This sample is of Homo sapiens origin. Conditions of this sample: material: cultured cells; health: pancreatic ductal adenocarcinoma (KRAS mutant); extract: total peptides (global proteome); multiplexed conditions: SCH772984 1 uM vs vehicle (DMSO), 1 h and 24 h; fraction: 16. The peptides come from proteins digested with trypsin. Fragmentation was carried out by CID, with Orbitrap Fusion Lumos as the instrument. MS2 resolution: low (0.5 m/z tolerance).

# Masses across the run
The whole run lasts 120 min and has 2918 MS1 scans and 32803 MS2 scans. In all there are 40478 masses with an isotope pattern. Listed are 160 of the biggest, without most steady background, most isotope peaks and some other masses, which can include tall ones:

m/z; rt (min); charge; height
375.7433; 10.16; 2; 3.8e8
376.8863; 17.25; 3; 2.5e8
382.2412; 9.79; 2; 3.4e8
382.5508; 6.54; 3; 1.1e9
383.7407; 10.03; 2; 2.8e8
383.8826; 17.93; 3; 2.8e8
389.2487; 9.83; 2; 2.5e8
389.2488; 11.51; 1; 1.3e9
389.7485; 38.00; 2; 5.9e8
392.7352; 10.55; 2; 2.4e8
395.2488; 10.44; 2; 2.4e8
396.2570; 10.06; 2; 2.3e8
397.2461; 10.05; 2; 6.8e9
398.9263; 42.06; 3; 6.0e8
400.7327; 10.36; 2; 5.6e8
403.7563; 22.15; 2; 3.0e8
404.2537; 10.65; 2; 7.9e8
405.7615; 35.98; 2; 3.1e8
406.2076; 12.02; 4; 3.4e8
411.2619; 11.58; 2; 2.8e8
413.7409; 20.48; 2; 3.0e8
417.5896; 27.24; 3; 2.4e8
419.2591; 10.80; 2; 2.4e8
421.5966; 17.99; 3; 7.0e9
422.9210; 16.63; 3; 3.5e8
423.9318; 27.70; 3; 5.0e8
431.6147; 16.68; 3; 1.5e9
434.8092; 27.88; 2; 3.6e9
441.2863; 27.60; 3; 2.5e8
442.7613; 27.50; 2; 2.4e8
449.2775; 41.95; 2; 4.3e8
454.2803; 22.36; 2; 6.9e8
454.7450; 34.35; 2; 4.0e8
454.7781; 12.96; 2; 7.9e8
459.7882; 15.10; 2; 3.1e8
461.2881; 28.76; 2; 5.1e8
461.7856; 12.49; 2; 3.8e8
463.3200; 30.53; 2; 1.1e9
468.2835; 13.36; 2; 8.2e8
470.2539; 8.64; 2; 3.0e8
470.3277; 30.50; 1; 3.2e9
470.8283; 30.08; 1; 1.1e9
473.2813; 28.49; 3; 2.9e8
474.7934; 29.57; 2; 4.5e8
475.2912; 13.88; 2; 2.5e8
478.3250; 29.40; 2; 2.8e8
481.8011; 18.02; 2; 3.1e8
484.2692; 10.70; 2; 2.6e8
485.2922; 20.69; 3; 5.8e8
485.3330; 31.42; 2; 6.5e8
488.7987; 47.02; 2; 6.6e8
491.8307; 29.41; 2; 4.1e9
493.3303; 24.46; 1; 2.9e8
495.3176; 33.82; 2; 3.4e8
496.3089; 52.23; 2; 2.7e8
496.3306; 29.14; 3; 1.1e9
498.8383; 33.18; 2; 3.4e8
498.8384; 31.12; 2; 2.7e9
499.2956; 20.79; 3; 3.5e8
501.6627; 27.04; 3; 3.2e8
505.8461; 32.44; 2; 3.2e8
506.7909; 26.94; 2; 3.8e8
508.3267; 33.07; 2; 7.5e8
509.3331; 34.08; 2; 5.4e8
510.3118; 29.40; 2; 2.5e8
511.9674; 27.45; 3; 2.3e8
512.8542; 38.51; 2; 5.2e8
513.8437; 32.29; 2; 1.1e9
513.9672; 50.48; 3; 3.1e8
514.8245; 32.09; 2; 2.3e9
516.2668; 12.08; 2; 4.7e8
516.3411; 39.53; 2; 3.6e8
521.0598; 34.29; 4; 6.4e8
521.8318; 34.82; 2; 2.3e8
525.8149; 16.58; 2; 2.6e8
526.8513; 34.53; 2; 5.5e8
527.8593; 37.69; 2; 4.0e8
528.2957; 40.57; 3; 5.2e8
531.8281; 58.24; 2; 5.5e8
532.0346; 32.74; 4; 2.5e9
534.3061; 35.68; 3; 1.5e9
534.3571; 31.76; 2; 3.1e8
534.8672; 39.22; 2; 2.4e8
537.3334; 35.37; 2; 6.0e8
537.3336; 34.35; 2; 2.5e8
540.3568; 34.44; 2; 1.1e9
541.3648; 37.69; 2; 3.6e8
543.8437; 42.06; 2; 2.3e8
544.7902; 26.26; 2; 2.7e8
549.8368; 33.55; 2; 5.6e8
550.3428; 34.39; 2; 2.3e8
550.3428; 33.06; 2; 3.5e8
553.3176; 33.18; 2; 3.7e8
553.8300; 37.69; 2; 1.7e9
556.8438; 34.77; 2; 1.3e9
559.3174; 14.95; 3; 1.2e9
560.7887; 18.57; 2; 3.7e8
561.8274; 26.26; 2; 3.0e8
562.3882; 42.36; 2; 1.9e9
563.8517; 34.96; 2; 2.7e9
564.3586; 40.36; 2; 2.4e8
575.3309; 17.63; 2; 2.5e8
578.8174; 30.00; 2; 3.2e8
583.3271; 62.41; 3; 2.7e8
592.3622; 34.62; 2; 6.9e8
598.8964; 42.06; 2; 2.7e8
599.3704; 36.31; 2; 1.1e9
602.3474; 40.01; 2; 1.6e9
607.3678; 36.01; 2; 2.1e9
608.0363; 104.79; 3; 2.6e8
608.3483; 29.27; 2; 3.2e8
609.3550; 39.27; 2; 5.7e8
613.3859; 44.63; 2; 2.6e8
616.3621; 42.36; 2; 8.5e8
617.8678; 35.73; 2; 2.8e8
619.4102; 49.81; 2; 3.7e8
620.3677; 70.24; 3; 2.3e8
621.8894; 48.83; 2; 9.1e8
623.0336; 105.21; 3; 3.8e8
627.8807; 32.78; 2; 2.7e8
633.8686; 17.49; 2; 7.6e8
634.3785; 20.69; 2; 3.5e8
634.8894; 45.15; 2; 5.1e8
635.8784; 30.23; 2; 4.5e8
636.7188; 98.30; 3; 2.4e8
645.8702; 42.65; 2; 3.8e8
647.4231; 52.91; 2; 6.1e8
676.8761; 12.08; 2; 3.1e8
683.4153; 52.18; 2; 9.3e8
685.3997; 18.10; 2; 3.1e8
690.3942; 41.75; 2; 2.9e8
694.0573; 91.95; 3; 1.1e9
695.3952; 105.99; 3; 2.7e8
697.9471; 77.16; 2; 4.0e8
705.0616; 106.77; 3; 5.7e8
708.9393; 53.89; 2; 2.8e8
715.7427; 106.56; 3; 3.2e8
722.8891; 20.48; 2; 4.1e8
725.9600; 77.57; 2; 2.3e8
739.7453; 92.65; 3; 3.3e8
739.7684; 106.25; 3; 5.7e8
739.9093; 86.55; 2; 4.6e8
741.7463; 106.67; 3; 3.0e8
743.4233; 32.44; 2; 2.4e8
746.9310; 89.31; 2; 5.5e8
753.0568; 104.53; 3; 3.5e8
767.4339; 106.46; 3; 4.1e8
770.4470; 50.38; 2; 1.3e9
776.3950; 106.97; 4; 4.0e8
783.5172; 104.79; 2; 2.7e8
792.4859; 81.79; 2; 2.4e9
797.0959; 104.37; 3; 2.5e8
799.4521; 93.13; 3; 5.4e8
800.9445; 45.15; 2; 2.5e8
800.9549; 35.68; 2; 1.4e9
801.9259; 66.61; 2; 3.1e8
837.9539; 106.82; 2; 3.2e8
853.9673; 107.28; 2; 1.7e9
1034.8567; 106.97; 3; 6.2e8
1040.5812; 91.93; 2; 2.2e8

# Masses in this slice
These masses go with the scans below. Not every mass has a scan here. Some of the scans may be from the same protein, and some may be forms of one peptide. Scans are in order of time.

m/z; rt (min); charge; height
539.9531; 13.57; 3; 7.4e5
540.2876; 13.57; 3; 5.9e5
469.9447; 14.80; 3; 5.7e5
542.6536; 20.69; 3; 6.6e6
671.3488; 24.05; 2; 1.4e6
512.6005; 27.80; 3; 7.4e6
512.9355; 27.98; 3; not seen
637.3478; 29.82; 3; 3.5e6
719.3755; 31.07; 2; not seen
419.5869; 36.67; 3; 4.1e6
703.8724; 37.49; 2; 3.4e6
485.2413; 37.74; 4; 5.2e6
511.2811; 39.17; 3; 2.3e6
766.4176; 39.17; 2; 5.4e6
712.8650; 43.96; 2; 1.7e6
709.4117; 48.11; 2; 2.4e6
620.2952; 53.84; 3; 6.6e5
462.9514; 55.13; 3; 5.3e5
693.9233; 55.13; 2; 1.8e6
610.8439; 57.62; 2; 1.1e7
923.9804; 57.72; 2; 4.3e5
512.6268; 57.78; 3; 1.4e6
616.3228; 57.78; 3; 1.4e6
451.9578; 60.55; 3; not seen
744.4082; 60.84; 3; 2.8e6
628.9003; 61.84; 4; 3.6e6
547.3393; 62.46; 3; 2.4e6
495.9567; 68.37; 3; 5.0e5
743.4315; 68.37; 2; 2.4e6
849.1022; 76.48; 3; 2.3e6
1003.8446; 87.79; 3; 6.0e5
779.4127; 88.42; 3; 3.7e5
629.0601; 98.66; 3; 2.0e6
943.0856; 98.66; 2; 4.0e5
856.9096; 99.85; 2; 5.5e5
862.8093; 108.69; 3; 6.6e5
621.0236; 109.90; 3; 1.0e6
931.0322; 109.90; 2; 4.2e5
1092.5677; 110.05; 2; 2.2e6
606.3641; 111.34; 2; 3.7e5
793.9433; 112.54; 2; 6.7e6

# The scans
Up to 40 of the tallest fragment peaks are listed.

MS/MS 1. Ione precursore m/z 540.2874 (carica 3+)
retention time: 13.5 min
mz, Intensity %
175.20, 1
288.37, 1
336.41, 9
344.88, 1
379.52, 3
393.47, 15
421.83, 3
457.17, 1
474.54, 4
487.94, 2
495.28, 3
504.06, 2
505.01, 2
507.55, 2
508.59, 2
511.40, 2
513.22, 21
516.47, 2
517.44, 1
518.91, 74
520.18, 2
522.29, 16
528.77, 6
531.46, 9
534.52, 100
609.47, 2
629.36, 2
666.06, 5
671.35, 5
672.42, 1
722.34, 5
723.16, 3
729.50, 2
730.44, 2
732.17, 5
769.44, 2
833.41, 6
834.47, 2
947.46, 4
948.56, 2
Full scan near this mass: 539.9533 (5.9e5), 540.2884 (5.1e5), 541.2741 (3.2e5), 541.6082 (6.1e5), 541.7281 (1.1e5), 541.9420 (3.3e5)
Annotation: 629.36 (y5), 833.41 (y7), 947.46 (y8), 474.54 (y8^2), 671.35 (b3), 336.41 (b3^2), 393.47 (b4^2), 421.83 (b5^2), 495.28 (b6^2), 666.06 (b9^2), 722.34 (b10^2), 672.42 (b3+i), 834.47 (y7+i), 948.56 (y8+i)
Best candidate: [+304.2071]-TQHNGM[+15.9949]NNIIR with an M+1 precursor
ID confidence: 99%
Protein: E3 ubiquitin-protein ligase HUWE1 (HUWE1, Q7Z6Z7)

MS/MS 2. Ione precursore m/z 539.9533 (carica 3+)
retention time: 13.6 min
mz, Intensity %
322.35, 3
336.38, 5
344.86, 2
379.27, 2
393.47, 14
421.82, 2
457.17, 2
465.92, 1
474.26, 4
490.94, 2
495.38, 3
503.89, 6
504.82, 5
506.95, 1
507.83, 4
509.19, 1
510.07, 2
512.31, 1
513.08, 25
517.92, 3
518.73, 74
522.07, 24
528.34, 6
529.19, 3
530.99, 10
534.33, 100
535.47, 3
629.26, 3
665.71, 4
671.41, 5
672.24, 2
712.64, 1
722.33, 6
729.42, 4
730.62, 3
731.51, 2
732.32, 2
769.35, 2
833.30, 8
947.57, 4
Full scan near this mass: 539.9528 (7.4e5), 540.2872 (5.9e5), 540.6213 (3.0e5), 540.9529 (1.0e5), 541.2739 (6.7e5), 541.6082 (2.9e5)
Annotation: 629.26 (y5), 833.30 (y7), 947.57 (y8), 474.26 (y8^2), 671.41 (b3), 336.38 (b3^2), 393.47 (b4^2), 421.82 (b5^2), 495.38 (b6^2), 722.33 (b10^2), 672.24 (b3+i)
Best candidate: [+304.2071]-TQHNGM[+15.9949]NNIIR
ID confidence: 99%
Protein: E3 ubiquitin-protein ligase HUWE1 (HUWE1, Q7Z6Z7)

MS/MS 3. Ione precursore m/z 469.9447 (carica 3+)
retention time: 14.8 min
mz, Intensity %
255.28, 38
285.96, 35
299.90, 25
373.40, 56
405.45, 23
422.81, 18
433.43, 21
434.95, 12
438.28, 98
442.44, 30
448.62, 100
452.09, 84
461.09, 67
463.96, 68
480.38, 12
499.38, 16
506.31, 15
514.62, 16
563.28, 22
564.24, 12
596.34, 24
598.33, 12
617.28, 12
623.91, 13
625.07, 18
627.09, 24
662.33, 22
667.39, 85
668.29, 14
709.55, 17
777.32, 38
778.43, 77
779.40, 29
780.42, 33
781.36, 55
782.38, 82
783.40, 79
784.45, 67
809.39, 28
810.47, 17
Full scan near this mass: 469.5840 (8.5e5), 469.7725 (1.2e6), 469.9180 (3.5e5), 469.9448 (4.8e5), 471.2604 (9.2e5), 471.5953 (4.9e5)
Annotation: nothing assigned
Best candidate: unidentified

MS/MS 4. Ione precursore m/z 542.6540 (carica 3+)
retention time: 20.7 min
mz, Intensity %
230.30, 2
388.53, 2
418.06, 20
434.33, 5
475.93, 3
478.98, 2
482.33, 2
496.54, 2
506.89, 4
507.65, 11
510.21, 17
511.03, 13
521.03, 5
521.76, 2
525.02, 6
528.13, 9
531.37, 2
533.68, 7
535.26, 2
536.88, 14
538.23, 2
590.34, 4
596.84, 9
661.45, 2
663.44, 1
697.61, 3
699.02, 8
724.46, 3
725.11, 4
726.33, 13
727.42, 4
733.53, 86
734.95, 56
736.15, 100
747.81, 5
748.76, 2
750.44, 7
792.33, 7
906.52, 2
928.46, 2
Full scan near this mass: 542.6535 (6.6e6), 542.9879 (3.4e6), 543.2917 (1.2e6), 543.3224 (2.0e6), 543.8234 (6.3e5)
Annotation: 418.06 (y4^2), 596.84 (y7^2), 434.33 (b1), 535.26 (b2), 663.44 (b3), 792.33 (b4), 906.52 (b5), 510.21 (b6^2), 726.33 (b7^2), 590.34 (y2-NH3), 536.88 (precursor-H2O^3)
Best candidate: [+304.2071]-ETQENIK[+304.2071]R
ID confidence: 99%
Protein: Thimet oligopeptidase (THOP1, P52888)

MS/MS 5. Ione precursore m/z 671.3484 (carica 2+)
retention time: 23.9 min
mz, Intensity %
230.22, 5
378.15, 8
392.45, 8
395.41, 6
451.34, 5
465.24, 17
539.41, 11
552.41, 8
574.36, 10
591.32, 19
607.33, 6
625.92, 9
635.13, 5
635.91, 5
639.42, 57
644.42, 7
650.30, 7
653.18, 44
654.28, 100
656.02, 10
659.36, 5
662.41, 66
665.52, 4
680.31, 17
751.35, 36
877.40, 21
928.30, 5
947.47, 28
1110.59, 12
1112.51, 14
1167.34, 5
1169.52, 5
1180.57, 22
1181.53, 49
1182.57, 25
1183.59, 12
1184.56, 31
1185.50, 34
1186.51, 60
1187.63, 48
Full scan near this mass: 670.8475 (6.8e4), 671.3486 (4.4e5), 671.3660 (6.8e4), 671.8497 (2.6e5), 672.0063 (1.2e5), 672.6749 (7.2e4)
Annotation: 591.32 (y5), 877.40 (y8), 465.24 (b1), 552.41 (b2), 680.31 (b3), 751.35 (b4), 947.47 (b6), 1110.59 (b7), 378.15 (y3-NH3), 574.36 (y5-NH3), 644.42 (y6-H2O)
Best candidate: [+304.2071]-C[+57.0215]SQAPVYGR
ID confidence: 99%
Protein: E1A-binding protein p400 (EP400, Q96L91)

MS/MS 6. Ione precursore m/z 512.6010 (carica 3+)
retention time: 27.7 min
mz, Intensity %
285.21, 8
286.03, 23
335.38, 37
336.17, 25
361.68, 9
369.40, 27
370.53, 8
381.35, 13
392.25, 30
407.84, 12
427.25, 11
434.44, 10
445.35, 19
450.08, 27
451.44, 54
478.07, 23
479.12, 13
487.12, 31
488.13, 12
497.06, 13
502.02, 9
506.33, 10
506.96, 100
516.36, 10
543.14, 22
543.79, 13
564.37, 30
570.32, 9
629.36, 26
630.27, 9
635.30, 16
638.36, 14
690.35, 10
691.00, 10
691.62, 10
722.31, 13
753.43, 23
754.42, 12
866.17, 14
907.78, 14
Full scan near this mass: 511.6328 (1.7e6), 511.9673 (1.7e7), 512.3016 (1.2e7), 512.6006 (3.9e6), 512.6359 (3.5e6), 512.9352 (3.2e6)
Annotation: 369.40 (y3), 516.36 (y4), 629.36 (y5), 407.84 (y7^2), 451.44 (y8^2), 487.12 (y9^2), 564.37 (b3), 635.30 (b4), 722.31 (b5), 381.35 (b6-H2O^2), 502.02 (b8-H2O^2), 506.96 (precursor-H2O^3), 370.53 (y3+i), 630.27 (y5+i)
Best candidate: [+304.2071]-GSDASGQLFHGR
ID confidence: 99%
Protein: 1-phosphatidylinositol 4,5-bisphosphate phosphodiesterase gamma-1 (PLCG1, P19174)

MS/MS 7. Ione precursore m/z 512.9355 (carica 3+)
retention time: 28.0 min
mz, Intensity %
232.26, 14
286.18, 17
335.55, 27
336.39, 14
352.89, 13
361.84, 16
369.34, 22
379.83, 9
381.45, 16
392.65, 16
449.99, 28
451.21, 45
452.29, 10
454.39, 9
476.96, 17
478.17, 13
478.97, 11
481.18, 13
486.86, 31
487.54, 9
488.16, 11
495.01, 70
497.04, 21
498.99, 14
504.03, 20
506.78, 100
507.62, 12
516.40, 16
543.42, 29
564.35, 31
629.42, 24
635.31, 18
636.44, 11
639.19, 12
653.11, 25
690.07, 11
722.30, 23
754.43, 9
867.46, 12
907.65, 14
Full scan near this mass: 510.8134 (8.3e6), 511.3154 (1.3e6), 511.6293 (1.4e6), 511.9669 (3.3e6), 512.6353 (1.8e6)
Annotation: 232.26 (y2), 369.34 (y3), 516.40 (y4), 629.42 (y5), 451.21 (y8^2), 486.86 (y9^2), 564.35 (b3), 635.31 (b4), 722.30 (b5), 907.65 (b7), 454.39 (b7^2), 653.11 (b10^2), 381.45 (b6-H2O^2), 506.78 (precursor-H2O^3)
Best candidate: [+304.2071]-GSDASGQLFHGR with an M+1 precursor
ID confidence: 99%
Protein: 1-phosphatidylinositol 4,5-bisphosphate phosphodiesterase gamma-1 (PLCG1, P19174)

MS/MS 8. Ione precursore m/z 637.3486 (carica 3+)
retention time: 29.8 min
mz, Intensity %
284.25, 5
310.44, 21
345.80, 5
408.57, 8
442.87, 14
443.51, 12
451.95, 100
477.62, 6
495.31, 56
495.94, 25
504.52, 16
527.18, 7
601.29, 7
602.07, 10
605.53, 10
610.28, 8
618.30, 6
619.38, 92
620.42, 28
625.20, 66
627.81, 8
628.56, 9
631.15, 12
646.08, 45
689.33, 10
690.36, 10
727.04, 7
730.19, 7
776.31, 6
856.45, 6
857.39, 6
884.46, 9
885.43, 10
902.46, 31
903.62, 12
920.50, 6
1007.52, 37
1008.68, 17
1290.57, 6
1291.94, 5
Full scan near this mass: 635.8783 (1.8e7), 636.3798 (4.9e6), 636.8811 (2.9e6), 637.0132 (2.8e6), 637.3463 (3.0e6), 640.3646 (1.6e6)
Annotation: 619.38 (y3), 310.44 (y3^2), 690.36 (y4), 345.80 (y4^2), 902.46 (y6), 495.31 (y7^2), 618.30 (b4), 689.33 (b5), 776.31 (b6), 920.50 (b8), 1007.52 (b9), 504.52 (b9^2), 610.28 (b11^2), 1290.57 (b12), 884.46 (y6-H2O), 885.43 (y6-NH3), 451.95 (y6^2 or b8-H2O^2), 646.08 (b12^2 or y11^2), 631.15 (precursor-H2O^3), 620.42 (y3+i), 903.62 (y6+i), 1008.68 (b9+i)
Best candidate: [+304.2071]-GAANASGSSPDAPAK[+304.2071] with an M+1 precursor
ID confidence: 99%
Protein: Triple functional domain protein (TRIO, O75962)

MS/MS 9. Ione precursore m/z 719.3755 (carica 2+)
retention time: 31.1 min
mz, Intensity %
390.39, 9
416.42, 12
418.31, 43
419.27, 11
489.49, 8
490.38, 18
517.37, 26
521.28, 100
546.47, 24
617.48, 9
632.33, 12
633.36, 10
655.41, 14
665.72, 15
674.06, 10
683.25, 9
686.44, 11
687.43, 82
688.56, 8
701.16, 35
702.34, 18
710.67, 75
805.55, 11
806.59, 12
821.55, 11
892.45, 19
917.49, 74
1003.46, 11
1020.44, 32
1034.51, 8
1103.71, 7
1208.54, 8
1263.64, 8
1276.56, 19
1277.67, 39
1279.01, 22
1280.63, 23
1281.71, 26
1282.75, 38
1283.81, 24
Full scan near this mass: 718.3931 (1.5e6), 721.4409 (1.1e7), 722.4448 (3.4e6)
Annotation: 521.28 (y4), 892.45 (y8), 1020.44 (y9), 418.31 (b1), 546.47 (b2), 617.48 (b3), 917.49 (b6), 1103.71 (b8), 1263.64 (b9), 1003.46 (y9-NH3), 390.39 (a1), 710.67 (precursor-H2O^2), 419.27 (b1+i)
Best candidate: [+304.2071]-LQAANDSVC[+57.0215]R
ID confidence: 99%
Protein: Biogenesis of lysosome-related organelles complex 1 subunit 5 (BLOC1S5, Q8TDH9)

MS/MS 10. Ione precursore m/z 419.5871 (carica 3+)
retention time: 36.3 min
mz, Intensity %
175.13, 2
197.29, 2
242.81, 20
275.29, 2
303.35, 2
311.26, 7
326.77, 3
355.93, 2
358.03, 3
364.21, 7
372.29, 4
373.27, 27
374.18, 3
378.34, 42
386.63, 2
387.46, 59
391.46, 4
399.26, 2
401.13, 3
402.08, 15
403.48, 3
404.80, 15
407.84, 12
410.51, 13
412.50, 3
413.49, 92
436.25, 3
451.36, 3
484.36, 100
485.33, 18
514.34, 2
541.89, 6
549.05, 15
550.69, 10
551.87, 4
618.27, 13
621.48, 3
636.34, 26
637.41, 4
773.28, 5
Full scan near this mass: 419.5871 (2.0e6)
Annotation: 175.13 (y1), 484.36 (y4), 242.81 (y4^2), 621.48 (y5), 311.26 (y5^2), 436.25 (b1), 636.34 (b3), 773.28 (b4), 541.89 (b7^2), 618.27 (b3-H2O), 378.34 (b4-H2O^2), 387.46 (b4^2 or y3), 413.49 (precursor-H2O^3), 637.41 (b3+i)
Best candidate: [+304.2071]-MLSHPVIR
ID confidence: 99%
Protein: E3 ubiquitin-protein ligase HUWE1 (HUWE1, Q7Z6Z7)

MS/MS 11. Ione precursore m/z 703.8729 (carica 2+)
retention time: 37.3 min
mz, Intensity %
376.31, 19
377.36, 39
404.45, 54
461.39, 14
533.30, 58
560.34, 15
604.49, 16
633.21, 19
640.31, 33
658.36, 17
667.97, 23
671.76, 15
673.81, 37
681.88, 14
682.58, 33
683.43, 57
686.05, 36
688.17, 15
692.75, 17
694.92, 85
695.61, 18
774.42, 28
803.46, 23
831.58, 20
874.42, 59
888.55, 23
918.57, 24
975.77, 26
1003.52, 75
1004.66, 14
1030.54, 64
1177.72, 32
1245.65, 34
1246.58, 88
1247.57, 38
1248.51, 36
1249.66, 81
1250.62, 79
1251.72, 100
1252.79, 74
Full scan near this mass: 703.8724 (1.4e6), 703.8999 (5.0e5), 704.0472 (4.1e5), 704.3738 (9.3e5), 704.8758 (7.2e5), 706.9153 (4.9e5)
Annotation: 633.21 (y6), 803.46 (y8), 874.42 (y9), 1003.52 (y10), 404.45 (b1), 533.30 (b2), 604.49 (b3), 774.42 (b5), 831.58 (b6), 918.57 (b7), 975.77 (b8), 376.31 (a1), 694.92 (precursor-H2O^2), 1004.66 (y10+i)
Best candidate: [+304.2071]-VEAGLGSGPC[+57.0215]R
ID confidence: 99%
Protein: MMS19 nucleotide excision repair protein homolog (MMS19, Q96T76)

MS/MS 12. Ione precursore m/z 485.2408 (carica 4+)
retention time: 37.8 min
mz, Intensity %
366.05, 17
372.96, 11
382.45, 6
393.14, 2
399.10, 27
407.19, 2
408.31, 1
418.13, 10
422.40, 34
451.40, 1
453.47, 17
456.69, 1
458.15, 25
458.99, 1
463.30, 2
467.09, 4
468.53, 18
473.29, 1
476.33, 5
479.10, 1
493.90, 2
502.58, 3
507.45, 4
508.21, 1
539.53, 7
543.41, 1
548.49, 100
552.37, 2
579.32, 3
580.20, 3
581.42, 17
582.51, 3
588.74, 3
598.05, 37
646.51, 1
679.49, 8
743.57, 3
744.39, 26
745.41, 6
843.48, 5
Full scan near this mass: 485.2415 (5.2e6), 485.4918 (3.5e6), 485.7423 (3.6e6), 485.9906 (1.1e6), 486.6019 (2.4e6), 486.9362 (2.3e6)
Annotation: 382.45 (y6^2), 468.53 (y8^2), 548.49 (y9^2), 366.05 (y9^3), 598.05 (y10^2), 399.10 (y10^3), 679.49 (y11^2), 453.47 (y11^3), 581.42 (b2), 744.39 (b3), 843.48 (b4), 422.40 (b4^2), 579.32 (b7-H2O^2), 418.13 (b1 or y7^2), 582.51 (b2+i), 745.41 (b3+i)
Best candidate: [+304.2071]-LYYVC[+57.0215]TAPHC[+57.0215]GHR
ID confidence: 99%
Protein: DNA-directed RNA polymerase II subunit RPB9 (POLR2I, P36954)

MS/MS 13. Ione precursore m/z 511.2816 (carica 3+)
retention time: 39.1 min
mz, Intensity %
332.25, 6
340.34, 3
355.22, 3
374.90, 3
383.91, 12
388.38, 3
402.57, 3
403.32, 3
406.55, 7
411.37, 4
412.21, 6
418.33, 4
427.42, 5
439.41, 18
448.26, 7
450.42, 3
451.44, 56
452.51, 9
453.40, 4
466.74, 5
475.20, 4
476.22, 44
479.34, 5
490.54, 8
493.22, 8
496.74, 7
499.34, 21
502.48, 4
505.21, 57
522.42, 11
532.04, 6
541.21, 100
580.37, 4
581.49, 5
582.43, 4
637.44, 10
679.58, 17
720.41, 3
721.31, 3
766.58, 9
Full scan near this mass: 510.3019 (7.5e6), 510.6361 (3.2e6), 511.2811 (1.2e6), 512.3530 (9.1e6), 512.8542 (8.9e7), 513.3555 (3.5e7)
Annotation: 451.44 (y1), 522.42 (y2), 637.44 (y3), 427.42 (y5^2), 679.58 (b3), 541.21 (b7^2), 439.41 (b5-H2O^2), 383.91 (y4^2 or b4^2), 766.58 (y4 or b4), 452.51 (y1+i)
Best candidate: [+304.2071]-TC[+57.0215]LSEDAK[+304.2071]
ID confidence: 99%
Protein: Eukaryotic translation initiation factor 4 gamma 3 (EIF4G3, O43432)

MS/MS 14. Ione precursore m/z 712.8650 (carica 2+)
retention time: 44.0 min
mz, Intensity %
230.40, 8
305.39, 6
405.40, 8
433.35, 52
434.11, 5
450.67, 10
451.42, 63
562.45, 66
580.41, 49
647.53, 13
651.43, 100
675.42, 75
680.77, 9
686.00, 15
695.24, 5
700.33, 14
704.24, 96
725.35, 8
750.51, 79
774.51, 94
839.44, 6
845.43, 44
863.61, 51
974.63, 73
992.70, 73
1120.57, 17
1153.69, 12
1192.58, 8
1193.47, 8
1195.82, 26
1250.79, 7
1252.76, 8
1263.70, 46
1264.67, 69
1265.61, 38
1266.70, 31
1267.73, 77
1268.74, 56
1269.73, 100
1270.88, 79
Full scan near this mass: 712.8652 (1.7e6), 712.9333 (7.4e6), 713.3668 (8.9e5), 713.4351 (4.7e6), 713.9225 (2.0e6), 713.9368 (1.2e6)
Annotation: 700.33 (y5), 992.70 (y7), 433.35 (b1), 725.35 (b3), 839.44 (b4), 1153.69 (b6), 1250.79 (b7), 405.40 (a1), 704.24 (precursor-H2O^2)
Best candidate: [+304.2071]-QYENWQPR
ID confidence: 95%
Protein: Regulatory-associated protein of mTOR (RPTOR, Q8N122)

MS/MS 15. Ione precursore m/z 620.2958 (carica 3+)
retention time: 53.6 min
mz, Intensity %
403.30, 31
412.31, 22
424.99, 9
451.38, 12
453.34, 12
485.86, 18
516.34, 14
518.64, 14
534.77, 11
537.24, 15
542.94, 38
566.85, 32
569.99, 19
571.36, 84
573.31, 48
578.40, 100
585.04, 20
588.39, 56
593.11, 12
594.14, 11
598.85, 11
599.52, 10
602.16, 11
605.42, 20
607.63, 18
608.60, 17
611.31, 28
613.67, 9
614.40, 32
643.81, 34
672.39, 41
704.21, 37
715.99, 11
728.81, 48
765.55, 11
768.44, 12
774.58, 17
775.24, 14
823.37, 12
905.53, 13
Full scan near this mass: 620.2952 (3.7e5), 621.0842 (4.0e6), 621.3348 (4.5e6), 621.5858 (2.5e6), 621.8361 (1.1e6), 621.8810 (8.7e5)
Annotation: 403.30 (y3), 516.34 (y4), 573.31 (y5), 704.21 (y6), 775.24 (y7), 518.64 (y10^2), 823.37 (b5), 542.94 (b8^2), 578.40 (b9^2), 643.81 (b10^2), 672.39 (b11^2), 728.81 (b12^2), 614.40 (precursor-H2O^3)
Best candidate: [+304.2071]-MGQMAM[+15.9949]GGAMGINNR
ID confidence: 85%
Protein: Non-POU domain-containing octamer-binding protein (NONO, Q15233)

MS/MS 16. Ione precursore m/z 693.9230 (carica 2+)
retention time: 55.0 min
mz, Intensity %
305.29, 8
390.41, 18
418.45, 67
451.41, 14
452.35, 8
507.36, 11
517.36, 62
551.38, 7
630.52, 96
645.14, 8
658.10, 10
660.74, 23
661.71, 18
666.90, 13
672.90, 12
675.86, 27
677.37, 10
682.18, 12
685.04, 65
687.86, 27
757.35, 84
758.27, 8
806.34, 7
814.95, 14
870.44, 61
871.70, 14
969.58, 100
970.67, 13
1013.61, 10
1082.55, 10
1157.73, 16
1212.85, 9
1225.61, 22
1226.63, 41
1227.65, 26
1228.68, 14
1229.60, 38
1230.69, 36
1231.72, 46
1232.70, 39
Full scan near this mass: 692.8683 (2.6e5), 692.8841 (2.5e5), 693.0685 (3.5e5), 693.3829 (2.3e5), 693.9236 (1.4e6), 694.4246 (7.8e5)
Annotation: 757.35 (y7), 870.44 (y8), 969.58 (y9), 418.45 (b1), 517.36 (b2), 630.52 (b3), 1013.61 (b7), 1212.85 (b9), 390.41 (a1), 685.04 (precursor-H2O^2), 758.27 (y7+i), 970.67 (y9+i)
Best candidate: [+304.2071]-LVLPSQAQAR
ID confidence: 99%
Protein: E1A-binding protein p400 (EP400, Q96L91)

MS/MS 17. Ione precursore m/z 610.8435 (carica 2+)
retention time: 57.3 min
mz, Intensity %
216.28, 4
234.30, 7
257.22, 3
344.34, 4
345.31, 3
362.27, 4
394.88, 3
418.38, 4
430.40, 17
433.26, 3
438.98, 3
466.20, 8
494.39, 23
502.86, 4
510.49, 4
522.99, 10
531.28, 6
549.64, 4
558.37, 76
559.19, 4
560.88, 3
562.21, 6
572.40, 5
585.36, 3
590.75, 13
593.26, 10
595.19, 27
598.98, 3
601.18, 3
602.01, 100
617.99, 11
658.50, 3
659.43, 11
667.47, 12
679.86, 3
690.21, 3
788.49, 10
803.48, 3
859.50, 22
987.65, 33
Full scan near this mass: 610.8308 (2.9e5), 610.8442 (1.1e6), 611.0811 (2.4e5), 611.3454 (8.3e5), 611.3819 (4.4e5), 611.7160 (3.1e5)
Annotation: 234.30 (y2), 362.27 (y3), 433.26 (y4), 562.21 (y5), 690.21 (y6), 803.48 (y7), 418.38 (b1), 531.28 (b2), 659.43 (b3), 788.49 (b4), 859.50 (b5), 987.65 (b6), 602.01 (precursor-H2O^2)
Best candidate: [+304.2071]-LLQEAQQS
ID confidence: 99%
Protein: m7GpppX diphosphatase (DCPS, Q96C86)

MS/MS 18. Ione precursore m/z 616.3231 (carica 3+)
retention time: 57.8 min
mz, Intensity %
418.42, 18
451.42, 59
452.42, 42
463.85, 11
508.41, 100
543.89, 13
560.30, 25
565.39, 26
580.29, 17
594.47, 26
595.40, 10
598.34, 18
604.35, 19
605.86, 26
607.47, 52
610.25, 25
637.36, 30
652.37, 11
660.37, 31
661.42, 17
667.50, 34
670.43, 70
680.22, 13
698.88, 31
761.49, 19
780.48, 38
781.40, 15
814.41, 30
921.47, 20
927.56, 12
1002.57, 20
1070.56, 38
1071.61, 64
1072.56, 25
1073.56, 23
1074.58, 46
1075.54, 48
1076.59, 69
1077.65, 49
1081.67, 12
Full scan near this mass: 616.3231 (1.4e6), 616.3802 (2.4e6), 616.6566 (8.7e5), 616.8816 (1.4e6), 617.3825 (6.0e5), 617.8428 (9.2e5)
Annotation: 451.42 (y1), 508.41 (y2), 637.36 (y3), 463.85 (y5^2), 543.89 (y6^2), 594.47 (y7^2), 660.37 (b3), 761.49 (b4), 921.47 (b5), 605.86 (b7^2), 670.43 (b8^2), 698.88 (b9^2), 661.42 (b3+i)
Best candidate: [+304.2071]-ELLTC[+57.0215]C[+57.0215]EEGK[+304.2071]
ID confidence: 99%
Protein: Triple functional domain protein (TRIO, O75962) (or a close relative)

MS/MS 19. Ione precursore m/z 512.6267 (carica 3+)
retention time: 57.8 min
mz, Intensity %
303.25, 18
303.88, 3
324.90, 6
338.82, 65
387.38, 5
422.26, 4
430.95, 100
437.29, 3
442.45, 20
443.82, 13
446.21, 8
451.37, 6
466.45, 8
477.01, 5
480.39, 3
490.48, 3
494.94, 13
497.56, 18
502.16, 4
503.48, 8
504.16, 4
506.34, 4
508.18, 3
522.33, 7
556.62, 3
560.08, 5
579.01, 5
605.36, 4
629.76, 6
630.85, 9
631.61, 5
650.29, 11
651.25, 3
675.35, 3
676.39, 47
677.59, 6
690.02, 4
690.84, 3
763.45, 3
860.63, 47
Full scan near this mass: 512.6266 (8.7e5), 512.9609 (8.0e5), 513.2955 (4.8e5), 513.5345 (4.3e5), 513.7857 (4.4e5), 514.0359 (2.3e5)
Annotation: 451.37 (y3), 522.33 (y4), 650.29 (y5), 763.45 (y6), 860.63 (y7), 430.95 (y7^2), 466.45 (y8^2), 442.45 (b1), 605.36 (b2), 303.25 (b2^2), 676.39 (b3), 338.82 (b3^2), 443.82 (b5^2), 651.25 (y5+i)
Best candidate: [+304.2071]-HYAPLQAYLR
ID confidence: 99%
Protein: E1A-binding protein p400 (EP400, Q96L91)

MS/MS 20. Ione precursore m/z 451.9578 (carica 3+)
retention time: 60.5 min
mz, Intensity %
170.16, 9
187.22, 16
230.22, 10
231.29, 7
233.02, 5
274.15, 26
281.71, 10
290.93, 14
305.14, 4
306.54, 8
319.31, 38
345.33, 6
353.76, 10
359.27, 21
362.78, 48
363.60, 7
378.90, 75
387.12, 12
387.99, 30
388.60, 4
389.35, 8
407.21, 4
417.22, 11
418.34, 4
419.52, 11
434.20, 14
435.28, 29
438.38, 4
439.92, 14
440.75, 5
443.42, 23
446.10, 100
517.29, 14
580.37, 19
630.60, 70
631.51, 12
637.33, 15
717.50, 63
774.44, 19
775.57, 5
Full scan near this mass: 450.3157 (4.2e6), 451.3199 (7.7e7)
Annotation: 580.37 (y2), 290.93 (y2^2), 637.33 (y3), 319.31 (y3^2), 362.78 (y4^2), 419.52 (y5^2), 517.29 (b2), 630.60 (b3), 717.50 (b4), 359.27 (b4^2), 774.44 (b5), 387.99 (b5^2), 434.20 (y1-NH3), 353.76 (y4-H2O^2), 378.90 (b5-H2O^2), 443.42 (b6-H2O^2), 446.10 (precursor-H2O^3), 631.51 (b3+i), 775.57 (b5+i)
Best candidate: [+304.2071]-LVLSGEK[+304.2071]
ID confidence: 95%
Protein: Eukaryotic translation initiation factor 4 gamma 3 (EIF4G3, O43432) (or a close relative)

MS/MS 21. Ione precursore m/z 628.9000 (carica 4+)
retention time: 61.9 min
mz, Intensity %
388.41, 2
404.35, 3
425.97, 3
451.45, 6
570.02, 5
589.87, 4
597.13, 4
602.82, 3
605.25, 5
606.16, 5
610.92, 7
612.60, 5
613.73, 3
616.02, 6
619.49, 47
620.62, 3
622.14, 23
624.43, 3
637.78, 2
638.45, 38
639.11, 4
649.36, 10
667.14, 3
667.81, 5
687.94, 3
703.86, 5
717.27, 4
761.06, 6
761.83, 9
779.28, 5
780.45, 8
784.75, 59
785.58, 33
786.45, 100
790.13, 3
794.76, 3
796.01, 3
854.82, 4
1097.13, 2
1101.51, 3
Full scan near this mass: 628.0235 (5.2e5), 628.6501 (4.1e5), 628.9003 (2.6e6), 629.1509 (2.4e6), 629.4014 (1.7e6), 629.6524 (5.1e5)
Annotation: 451.45 (y1), 649.36 (y3), 638.45 (y6^2), 854.82 (y7^2), 404.35 (b1), 619.49 (b6^2), 622.14 (b9^3)
Best candidate: [+304.2071]-VVGNMK[+304.2071]PPK[+304.2071]PTK[+304.2071]
ID confidence: 99%
Protein: Transcriptional repressor CTCF (CTCF, P49711)

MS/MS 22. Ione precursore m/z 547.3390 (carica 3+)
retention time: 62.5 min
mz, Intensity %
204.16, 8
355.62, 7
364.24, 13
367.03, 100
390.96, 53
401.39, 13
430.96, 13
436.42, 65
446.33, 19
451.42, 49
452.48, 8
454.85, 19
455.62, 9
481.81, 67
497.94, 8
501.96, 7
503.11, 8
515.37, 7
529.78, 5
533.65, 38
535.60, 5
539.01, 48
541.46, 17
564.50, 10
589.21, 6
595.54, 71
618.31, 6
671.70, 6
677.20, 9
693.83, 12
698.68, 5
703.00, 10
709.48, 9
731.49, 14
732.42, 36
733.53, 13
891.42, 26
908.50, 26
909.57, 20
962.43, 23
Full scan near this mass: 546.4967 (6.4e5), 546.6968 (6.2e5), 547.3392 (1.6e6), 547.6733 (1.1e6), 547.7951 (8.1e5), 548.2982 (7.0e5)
Annotation: 451.42 (y1), 564.50 (y2), 732.42 (y4), 367.03 (y4^2), 430.96 (y5^2), 501.96 (y7^2), 709.48 (b4), 390.96 (b5^2), 908.50 (b6), 454.85 (b6^2), 539.01 (b8^2), 595.54 (b9^2), 529.78 (b8-H2O^2), 541.46 (precursor-H2O^3), 452.48 (y1+i), 733.53 (y4+i), 909.57 (b6+i)
Best candidate: [+304.2071]-VAYAAQPALK[+304.2071]
ID confidence: 99%
Protein: E1A-binding protein p400 (EP400, Q96L91)

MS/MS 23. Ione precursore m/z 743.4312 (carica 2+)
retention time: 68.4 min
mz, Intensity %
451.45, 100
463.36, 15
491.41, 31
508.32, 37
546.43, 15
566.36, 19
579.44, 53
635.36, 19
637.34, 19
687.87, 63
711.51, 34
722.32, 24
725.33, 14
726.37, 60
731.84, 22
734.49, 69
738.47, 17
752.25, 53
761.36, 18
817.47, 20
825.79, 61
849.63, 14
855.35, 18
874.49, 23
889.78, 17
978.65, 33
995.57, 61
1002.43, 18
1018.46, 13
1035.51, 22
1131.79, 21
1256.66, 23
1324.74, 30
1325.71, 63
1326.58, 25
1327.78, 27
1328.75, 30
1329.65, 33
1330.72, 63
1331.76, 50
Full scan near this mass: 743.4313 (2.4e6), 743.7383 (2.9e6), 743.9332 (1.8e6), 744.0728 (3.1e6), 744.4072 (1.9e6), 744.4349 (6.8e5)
Annotation: 451.45 (y1), 508.32 (y2), 637.34 (y3), 738.47 (y4), 995.57 (y7), 491.41 (b1), 635.36 (b3), 849.63 (b5), 978.65 (b6), 1035.51 (b7), 463.36 (a1), 734.49 (precursor-H2O^2)
Best candidate: [+304.2071]-WGSLTEGK[+304.2071]
ID confidence: 99%
Protein: Triple functional domain protein (TRIO, O75962)

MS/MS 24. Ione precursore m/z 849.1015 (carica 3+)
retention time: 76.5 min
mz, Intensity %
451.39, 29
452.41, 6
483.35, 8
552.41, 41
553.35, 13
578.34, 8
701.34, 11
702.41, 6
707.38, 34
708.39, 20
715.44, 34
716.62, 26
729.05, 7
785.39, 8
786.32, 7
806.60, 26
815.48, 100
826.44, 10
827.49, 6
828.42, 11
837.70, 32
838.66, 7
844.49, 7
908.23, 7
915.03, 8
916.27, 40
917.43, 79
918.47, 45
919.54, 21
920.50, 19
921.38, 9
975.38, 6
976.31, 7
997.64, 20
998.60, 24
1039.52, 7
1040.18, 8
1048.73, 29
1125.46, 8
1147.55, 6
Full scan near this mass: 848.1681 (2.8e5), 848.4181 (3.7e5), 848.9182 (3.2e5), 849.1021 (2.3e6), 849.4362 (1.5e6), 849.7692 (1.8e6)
Annotation: 451.39 (y1), 552.41 (y2), 715.44 (y3), 844.49 (y4), 578.34 (b2), 707.38 (b3), 917.43 (b5), 729.05 (b10^2), 916.27 (b13^2), 997.64 (b14^2), 826.44 (y4-H2O), 452.41 (y1+i), 553.35 (y2+i), 708.39 (b3+i), 918.47 (b5+i)
Best candidate: [+304.2071]-C[+57.0215]LEPLPQEQGNMEYTK[+304.2071]
ID confidence: 99%
Protein: HEAT repeat-containing protein 1 (HEATR1, Q9H583)

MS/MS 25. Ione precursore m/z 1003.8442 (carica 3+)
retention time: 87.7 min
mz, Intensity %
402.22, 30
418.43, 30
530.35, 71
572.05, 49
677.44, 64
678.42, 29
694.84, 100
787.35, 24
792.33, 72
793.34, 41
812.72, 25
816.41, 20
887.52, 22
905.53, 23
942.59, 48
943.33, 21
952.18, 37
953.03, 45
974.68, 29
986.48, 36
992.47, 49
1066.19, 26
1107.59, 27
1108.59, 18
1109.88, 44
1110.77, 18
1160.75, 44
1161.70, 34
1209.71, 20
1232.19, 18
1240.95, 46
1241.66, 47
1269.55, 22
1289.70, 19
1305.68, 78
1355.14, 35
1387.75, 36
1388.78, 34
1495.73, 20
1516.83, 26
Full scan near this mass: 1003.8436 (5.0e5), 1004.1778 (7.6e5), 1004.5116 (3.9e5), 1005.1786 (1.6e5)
Annotation: 402.22 (y3), 530.35 (y5), 677.44 (y6), 792.33 (y7), 905.53 (y8), 1107.59 (y10), 418.43 (b1), 816.41 (b7), 887.52 (b8), 974.68 (b9), 1160.75 (b11), 1387.75 (b13), 787.35 (b15^2), 952.18 (b18^2), 1109.88 (b21^2), 1240.95 (b23^2), 1269.55 (b24^2), 1209.71 (y25-H2O^2), 943.33 (b18-H2O^2), 986.48 (b19-H2O^2), 678.42 (y6+i), 793.34 (y7+i), 1108.59 (y10+i), 1388.78 (b13+i)
Best candidate: [+304.2071]-IGVGGGAASSVQVQGDNTSDLDFGAVQR
ID confidence: 90%
Protein: Phosphoribosylformylglycinamidine synthase (PFAS, O15067)

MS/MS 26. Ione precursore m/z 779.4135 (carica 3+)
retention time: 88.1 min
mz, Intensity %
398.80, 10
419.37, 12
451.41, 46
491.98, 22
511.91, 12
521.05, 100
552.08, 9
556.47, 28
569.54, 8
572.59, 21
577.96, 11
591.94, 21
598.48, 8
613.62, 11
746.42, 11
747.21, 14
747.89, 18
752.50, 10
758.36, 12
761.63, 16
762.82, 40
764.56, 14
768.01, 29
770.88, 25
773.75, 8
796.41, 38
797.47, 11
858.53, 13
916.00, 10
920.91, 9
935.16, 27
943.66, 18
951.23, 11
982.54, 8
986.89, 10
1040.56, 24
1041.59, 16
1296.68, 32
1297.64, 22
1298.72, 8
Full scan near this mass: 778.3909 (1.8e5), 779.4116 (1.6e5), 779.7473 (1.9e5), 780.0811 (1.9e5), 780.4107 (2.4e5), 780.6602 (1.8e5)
Annotation: 451.41 (y1), 598.48 (y2), 796.41 (y4), 398.80 (y4^2), 1040.56 (y6), 521.05 (y6^2), 577.96 (y7^2), 613.62 (y8^2), 419.37 (b1), 982.54 (b6), 491.98 (b6^2), 591.94 (b8^2), 1296.68 (b9), 770.88 (b11^2), 556.47 (b7^2 or b3-NH3), 943.66 (y5 or b14^2), 773.75 (precursor-H2O^3), 797.47 (y4+i), 1041.59 (y6+i), 1297.64 (b9+i)
Best candidate: [+304.2071]-NPGFYVEANPM[+15.9949]PTFK[+304.2071]
ID confidence: 99%
Protein: 1-phosphatidylinositol 4,5-bisphosphate phosphodiesterase gamma-1 (PLCG1, P19174)

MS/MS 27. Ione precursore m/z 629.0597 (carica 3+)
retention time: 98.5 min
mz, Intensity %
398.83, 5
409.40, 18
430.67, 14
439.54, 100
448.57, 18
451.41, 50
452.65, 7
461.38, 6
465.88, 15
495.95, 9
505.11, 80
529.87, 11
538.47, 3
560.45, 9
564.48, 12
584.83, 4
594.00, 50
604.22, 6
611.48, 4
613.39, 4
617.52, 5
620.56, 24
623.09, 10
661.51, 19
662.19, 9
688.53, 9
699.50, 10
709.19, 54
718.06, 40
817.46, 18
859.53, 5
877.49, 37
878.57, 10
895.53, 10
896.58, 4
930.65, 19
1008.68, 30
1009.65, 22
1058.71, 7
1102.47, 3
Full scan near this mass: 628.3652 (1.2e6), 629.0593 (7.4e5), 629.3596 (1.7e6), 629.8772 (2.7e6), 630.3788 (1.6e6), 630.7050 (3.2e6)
Annotation: 451.41 (y1), 564.48 (y2), 877.49 (y5), 594.00 (y8^2), 699.50 (b4), 398.83 (b5^2), 895.53 (b6), 448.57 (b6^2), 1008.68 (b7), 505.11 (b7^2), 661.51 (b10^2), 718.06 (b11^2), 859.53 (y5-H2O), 584.83 (y8-H2O^2), 709.19 (b11-H2O^2), 461.38 (a2), 439.54 (b6-H2O^2 or y5^2), 495.95 (y6^2 or b7-H2O^2), 623.09 (precursor-H2O^3), 878.57 (y5+i), 896.58 (b6+i), 1009.65 (b7+i)
Best candidate: [+304.2071]-PSPLPVIPDTIK[+304.2071]
ID confidence: 90%
Protein: E3 ubiquitin-protein ligase HUWE1 (HUWE1, Q7Z6Z7)

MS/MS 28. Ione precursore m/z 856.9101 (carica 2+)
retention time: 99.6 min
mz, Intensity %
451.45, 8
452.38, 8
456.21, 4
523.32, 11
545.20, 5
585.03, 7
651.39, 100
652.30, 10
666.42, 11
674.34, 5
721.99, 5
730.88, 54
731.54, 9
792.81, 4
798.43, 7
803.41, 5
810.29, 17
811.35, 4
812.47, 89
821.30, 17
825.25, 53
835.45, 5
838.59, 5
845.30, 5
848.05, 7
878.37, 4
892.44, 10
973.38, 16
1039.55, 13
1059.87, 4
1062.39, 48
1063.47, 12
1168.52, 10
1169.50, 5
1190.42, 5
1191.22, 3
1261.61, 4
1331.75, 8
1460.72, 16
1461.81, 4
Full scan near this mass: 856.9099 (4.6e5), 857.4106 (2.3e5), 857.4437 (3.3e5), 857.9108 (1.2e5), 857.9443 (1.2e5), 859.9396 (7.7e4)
Annotation: 545.20 (y4), 674.34 (y5), 821.30 (y6), 1062.39 (y9), 1190.42 (y10), 1261.61 (y11), 523.32 (b2), 651.39 (b3), 892.44 (b6), 1039.55 (b7), 1168.52 (b8), 1331.75 (b9), 1460.72 (b10), 803.41 (y6-H2O), 731.54 (b4-NH3), 848.05 (precursor-H2O^2), 652.30 (b3+i), 1063.47 (y9+i), 1169.50 (b8+i), 1191.22 (y10+i), 1461.81 (b10+i)
Best candidate: [+304.2071]-FAQPGSFEYEYA
ID confidence: 99%
Protein: Non-POU domain-containing octamer-binding protein (NONO, Q15233)

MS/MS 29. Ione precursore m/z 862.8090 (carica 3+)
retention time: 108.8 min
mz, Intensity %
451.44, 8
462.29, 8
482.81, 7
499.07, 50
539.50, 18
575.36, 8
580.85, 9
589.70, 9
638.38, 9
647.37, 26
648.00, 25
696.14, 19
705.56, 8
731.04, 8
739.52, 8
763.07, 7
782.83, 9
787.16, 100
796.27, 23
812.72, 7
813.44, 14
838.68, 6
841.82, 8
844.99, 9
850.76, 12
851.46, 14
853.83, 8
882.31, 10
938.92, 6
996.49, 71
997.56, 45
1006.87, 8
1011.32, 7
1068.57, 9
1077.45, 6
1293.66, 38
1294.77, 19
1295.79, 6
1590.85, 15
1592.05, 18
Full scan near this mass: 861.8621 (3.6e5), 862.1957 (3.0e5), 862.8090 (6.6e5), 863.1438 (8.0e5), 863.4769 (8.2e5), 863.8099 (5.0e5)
Annotation: 462.29 (y4), 575.36 (y5), 996.49 (y9), 499.07 (y9^2), 647.37 (y12^2), 851.46 (b5), 482.81 (b6^2), 1077.45 (b7), 539.50 (b7^2), 739.52 (b11^2), 1590.85 (b12), 796.27 (b12^2), 1006.87 (b16^2), 787.16 (b12-H2O^2), 696.14 (b10^2 or y13-H2O^2), 1293.66 (b9 or y12), 997.56 (y9+i)
Best candidate: [+304.2071]-NMVSDLLTDPSLPPQVISSLR
ID confidence: 90%
Protein: cGMP-inhibited 3',5'-cyclic phosphodiesterase 3B (PDE3B, Q13370)

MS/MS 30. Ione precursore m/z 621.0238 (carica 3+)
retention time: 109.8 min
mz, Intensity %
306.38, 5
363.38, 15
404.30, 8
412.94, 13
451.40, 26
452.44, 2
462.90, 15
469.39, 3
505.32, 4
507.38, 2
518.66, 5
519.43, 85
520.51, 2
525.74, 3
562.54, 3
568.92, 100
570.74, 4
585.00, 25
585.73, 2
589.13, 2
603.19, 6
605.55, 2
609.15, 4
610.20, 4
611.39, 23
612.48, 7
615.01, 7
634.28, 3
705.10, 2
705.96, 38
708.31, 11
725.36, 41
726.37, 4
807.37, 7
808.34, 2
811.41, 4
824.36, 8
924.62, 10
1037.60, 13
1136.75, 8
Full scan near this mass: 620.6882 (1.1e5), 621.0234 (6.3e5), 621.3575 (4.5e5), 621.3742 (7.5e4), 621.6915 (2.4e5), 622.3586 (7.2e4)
Annotation: 451.40 (y1), 611.39 (y2), 306.38 (y2^2), 725.36 (y3), 363.38 (y3^2), 824.36 (y4), 412.94 (y4^2), 469.39 (y5^2), 525.74 (y6^2), 811.41 (b4), 924.62 (b5), 462.90 (b5^2), 1037.60 (b6), 519.43 (b6^2), 1136.75 (b7), 568.92 (b7^2), 705.96 (b9^2), 708.31 (y3-NH3), 807.37 (y4-NH3), 452.44 (y1+i), 612.48 (y2+i), 726.37 (y3+i), 808.34 (y4-NH3+i)
Best candidate: [+304.2071]-MLFDLLVNC[+57.0215]K[+304.2071]
ID confidence: 99%
Protein: HEAT repeat-containing protein 1 (HEATR1, Q9H583)

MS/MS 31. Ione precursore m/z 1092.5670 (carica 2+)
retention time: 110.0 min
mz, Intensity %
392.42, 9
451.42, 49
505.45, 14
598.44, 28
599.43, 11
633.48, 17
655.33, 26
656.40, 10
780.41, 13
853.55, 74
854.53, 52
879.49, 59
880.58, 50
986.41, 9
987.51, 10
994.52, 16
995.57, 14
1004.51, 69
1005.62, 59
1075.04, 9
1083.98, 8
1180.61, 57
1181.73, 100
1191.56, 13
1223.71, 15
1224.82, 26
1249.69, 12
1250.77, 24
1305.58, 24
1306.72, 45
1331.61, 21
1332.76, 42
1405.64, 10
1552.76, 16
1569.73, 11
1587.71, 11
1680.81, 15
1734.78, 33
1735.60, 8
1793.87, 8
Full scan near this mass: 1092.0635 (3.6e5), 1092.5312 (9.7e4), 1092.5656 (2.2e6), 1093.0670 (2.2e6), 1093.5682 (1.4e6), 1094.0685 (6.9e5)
Annotation: nothing assigned
Best candidate: none found

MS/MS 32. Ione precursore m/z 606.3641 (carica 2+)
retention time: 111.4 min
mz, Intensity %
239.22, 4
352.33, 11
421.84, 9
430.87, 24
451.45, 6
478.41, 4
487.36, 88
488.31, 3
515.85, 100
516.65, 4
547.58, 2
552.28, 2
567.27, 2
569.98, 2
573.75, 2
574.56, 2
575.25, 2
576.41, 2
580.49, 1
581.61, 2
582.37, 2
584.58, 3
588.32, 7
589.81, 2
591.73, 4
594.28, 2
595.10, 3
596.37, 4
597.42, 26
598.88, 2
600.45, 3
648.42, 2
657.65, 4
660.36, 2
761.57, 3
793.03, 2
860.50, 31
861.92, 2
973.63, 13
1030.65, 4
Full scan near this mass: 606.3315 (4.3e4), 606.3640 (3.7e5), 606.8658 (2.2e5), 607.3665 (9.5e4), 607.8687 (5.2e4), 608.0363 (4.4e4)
Annotation: 239.22 (y2), 352.33 (y3), 451.45 (y4), 660.36 (b3), 761.57 (b4), 860.50 (b5), 973.63 (b6), 1030.65 (b7), 597.42 (precursor-H2O^2)
Best candidate: [+304.2071]-LLETVLGY
ID confidence: 99%
Protein: HEAT repeat-containing protein 1 (HEATR1, Q9H583)

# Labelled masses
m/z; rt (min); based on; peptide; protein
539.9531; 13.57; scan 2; [+304.2071]-TQHNGM[+15.9949]NNIIR; HUWE1
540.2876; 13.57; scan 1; [+304.2071]-TQHNGM[+15.9949]NNIIR with an M+1 precursor; HUWE1
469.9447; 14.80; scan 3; no label; -
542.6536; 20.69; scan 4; [+304.2071]-ETQENIK[+304.2071]R; THOP1
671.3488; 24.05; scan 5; [+304.2071]-C[+57.0215]SQAPVYGR; EP400
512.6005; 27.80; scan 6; [+304.2071]-GSDASGQLFHGR; PLCG1
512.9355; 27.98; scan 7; [+304.2071]-GSDASGQLFHGR with an M+1 precursor; PLCG1
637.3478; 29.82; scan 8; [+304.2071]-GAANASGSSPDAPAK[+304.2071] with an M+1 precursor; TRIO
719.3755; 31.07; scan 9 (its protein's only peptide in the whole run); [+304.2071]-LQAANDSVC[+57.0215]R; BLOC1S5 (rests on one peptide)
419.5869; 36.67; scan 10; [+304.2071]-MLSHPVIR; HUWE1
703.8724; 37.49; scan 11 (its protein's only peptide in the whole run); [+304.2071]-VEAGLGSGPC[+57.0215]R; MMS19 (rests on one peptide)
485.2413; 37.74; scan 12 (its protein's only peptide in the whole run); [+304.2071]-LYYVC[+57.0215]TAPHC[+57.0215]GHR; POLR2I (rests on one peptide)
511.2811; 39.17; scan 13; [+304.2071]-TC[+57.0215]LSEDAK[+304.2071]; EIF4G3
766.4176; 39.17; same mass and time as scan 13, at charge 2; [+304.2071]-TC[+57.0215]LSEDAK[+304.2071]; EIF4G3
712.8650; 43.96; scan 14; [+304.2071]-QYENWQPR; RPTOR
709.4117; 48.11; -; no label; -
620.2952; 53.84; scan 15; [+304.2071]-MGQMAM[+15.9949]GGAMGINNR; NONO
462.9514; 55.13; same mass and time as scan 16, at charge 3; [+304.2071]-LVLPSQAQAR; EP400
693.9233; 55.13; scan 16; [+304.2071]-LVLPSQAQAR; EP400
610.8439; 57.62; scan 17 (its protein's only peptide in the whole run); [+304.2071]-LLQEAQQS; DCPS (rests on one peptide)
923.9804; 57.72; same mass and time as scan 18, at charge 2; [+304.2071]-ELLTC[+57.0215]C[+57.0215]EEGK[+304.2071]; TRIO (or a close relative)
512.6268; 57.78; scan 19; [+304.2071]-HYAPLQAYLR; EP400
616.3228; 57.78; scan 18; [+304.2071]-ELLTC[+57.0215]C[+57.0215]EEGK[+304.2071]; TRIO (or a close relative)
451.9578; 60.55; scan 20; [+304.2071]-LVLSGEK[+304.2071]; EIF4G3 (or a close relative)
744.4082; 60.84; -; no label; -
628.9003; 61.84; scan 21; [+304.2071]-VVGNMK[+304.2071]PPK[+304.2071]PTK[+304.2071]; CTCF
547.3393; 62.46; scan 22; [+304.2071]-VAYAAQPALK[+304.2071]; EP400
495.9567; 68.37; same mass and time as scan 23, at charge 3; [+304.2071]-WGSLTEGK[+304.2071]; TRIO
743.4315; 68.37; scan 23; [+304.2071]-WGSLTEGK[+304.2071]; TRIO
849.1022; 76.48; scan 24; [+304.2071]-C[+57.0215]LEPLPQEQGNMEYTK[+304.2071]; HEATR1
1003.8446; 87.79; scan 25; [+304.2071]-IGVGGGAASSVQVQGDNTSDLDFGAVQR; PFAS
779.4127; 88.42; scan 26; [+304.2071]-NPGFYVEANPM[+15.9949]PTFK[+304.2071]; PLCG1
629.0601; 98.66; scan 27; [+304.2071]-PSPLPVIPDTIK[+304.2071]; HUWE1
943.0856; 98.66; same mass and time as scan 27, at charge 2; [+304.2071]-PSPLPVIPDTIK[+304.2071]; HUWE1
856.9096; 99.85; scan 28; [+304.2071]-FAQPGSFEYEYA; NONO
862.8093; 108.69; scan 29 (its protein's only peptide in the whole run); [+304.2071]-NMVSDLLTDPSLPPQVISSLR; PDE3B (rests on one peptide)
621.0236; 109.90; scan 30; [+304.2071]-MLFDLLVNC[+57.0215]K[+304.2071]; HEATR1
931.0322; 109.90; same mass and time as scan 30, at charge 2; [+304.2071]-MLFDLLVNC[+57.0215]K[+304.2071]; HEATR1
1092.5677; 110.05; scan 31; no label; -
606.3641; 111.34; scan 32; [+304.2071]-LLETVLGY; HEATR1
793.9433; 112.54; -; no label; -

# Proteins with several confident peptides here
- Scans 1, 2, 10 and 27: 3 peptides of E3 ubiquitin-protein ligase HUWE1 (HUWE1, Q7Z6Z7). These scans cover residues 1932-1943, 2204-2214 and 3437-3444 of its 4374 residues.
- Scans 5, 16, 19 and 22: 4 peptides of E1A-binding protein p400 (EP400, Q96L91). These scans cover residues 410-419, 1588-1597, 1761-1769 and 3009-3018 of its 3159 residues.
- Scans 6, 7 and 26: 2 peptides of 1-phosphatidylinositol 4,5-bisphosphate phosphodiesterase gamma-1 (PLCG1, P19174). These scans cover residues 779-793 and 1232-1243 of its 1290 residues.
- Scans 8, 18 and 23: 3 peptides of Triple functional domain protein (TRIO, O75962). These scans cover residues 1438-1447, 2421-2435 and 2884-2891 of its 3097 residues. 1 of the peptides could also come from a close relative.
- Scans 13 and 20: 2 peptides of Eukaryotic translation initiation factor 4 gamma 3 (EIF4G3, O43432). These scans cover residues 237-243 and 460-467 of its 1585 residues. 1 of the peptides could also come from a close relative.
- Scans 15 and 28: 2 peptides of Non-POU domain-containing octamer-binding protein (NONO, Q15233). These scans cover residues 257-268 and 384-398 of its 471 residues.
- Scans 24, 30 and 32: 3 peptides of HEAT repeat-containing protein 1 (HEATR1, Q9H583). These scans cover residues 1130-1139, 1237-1252 and 1550-1557 of its 2144 residues.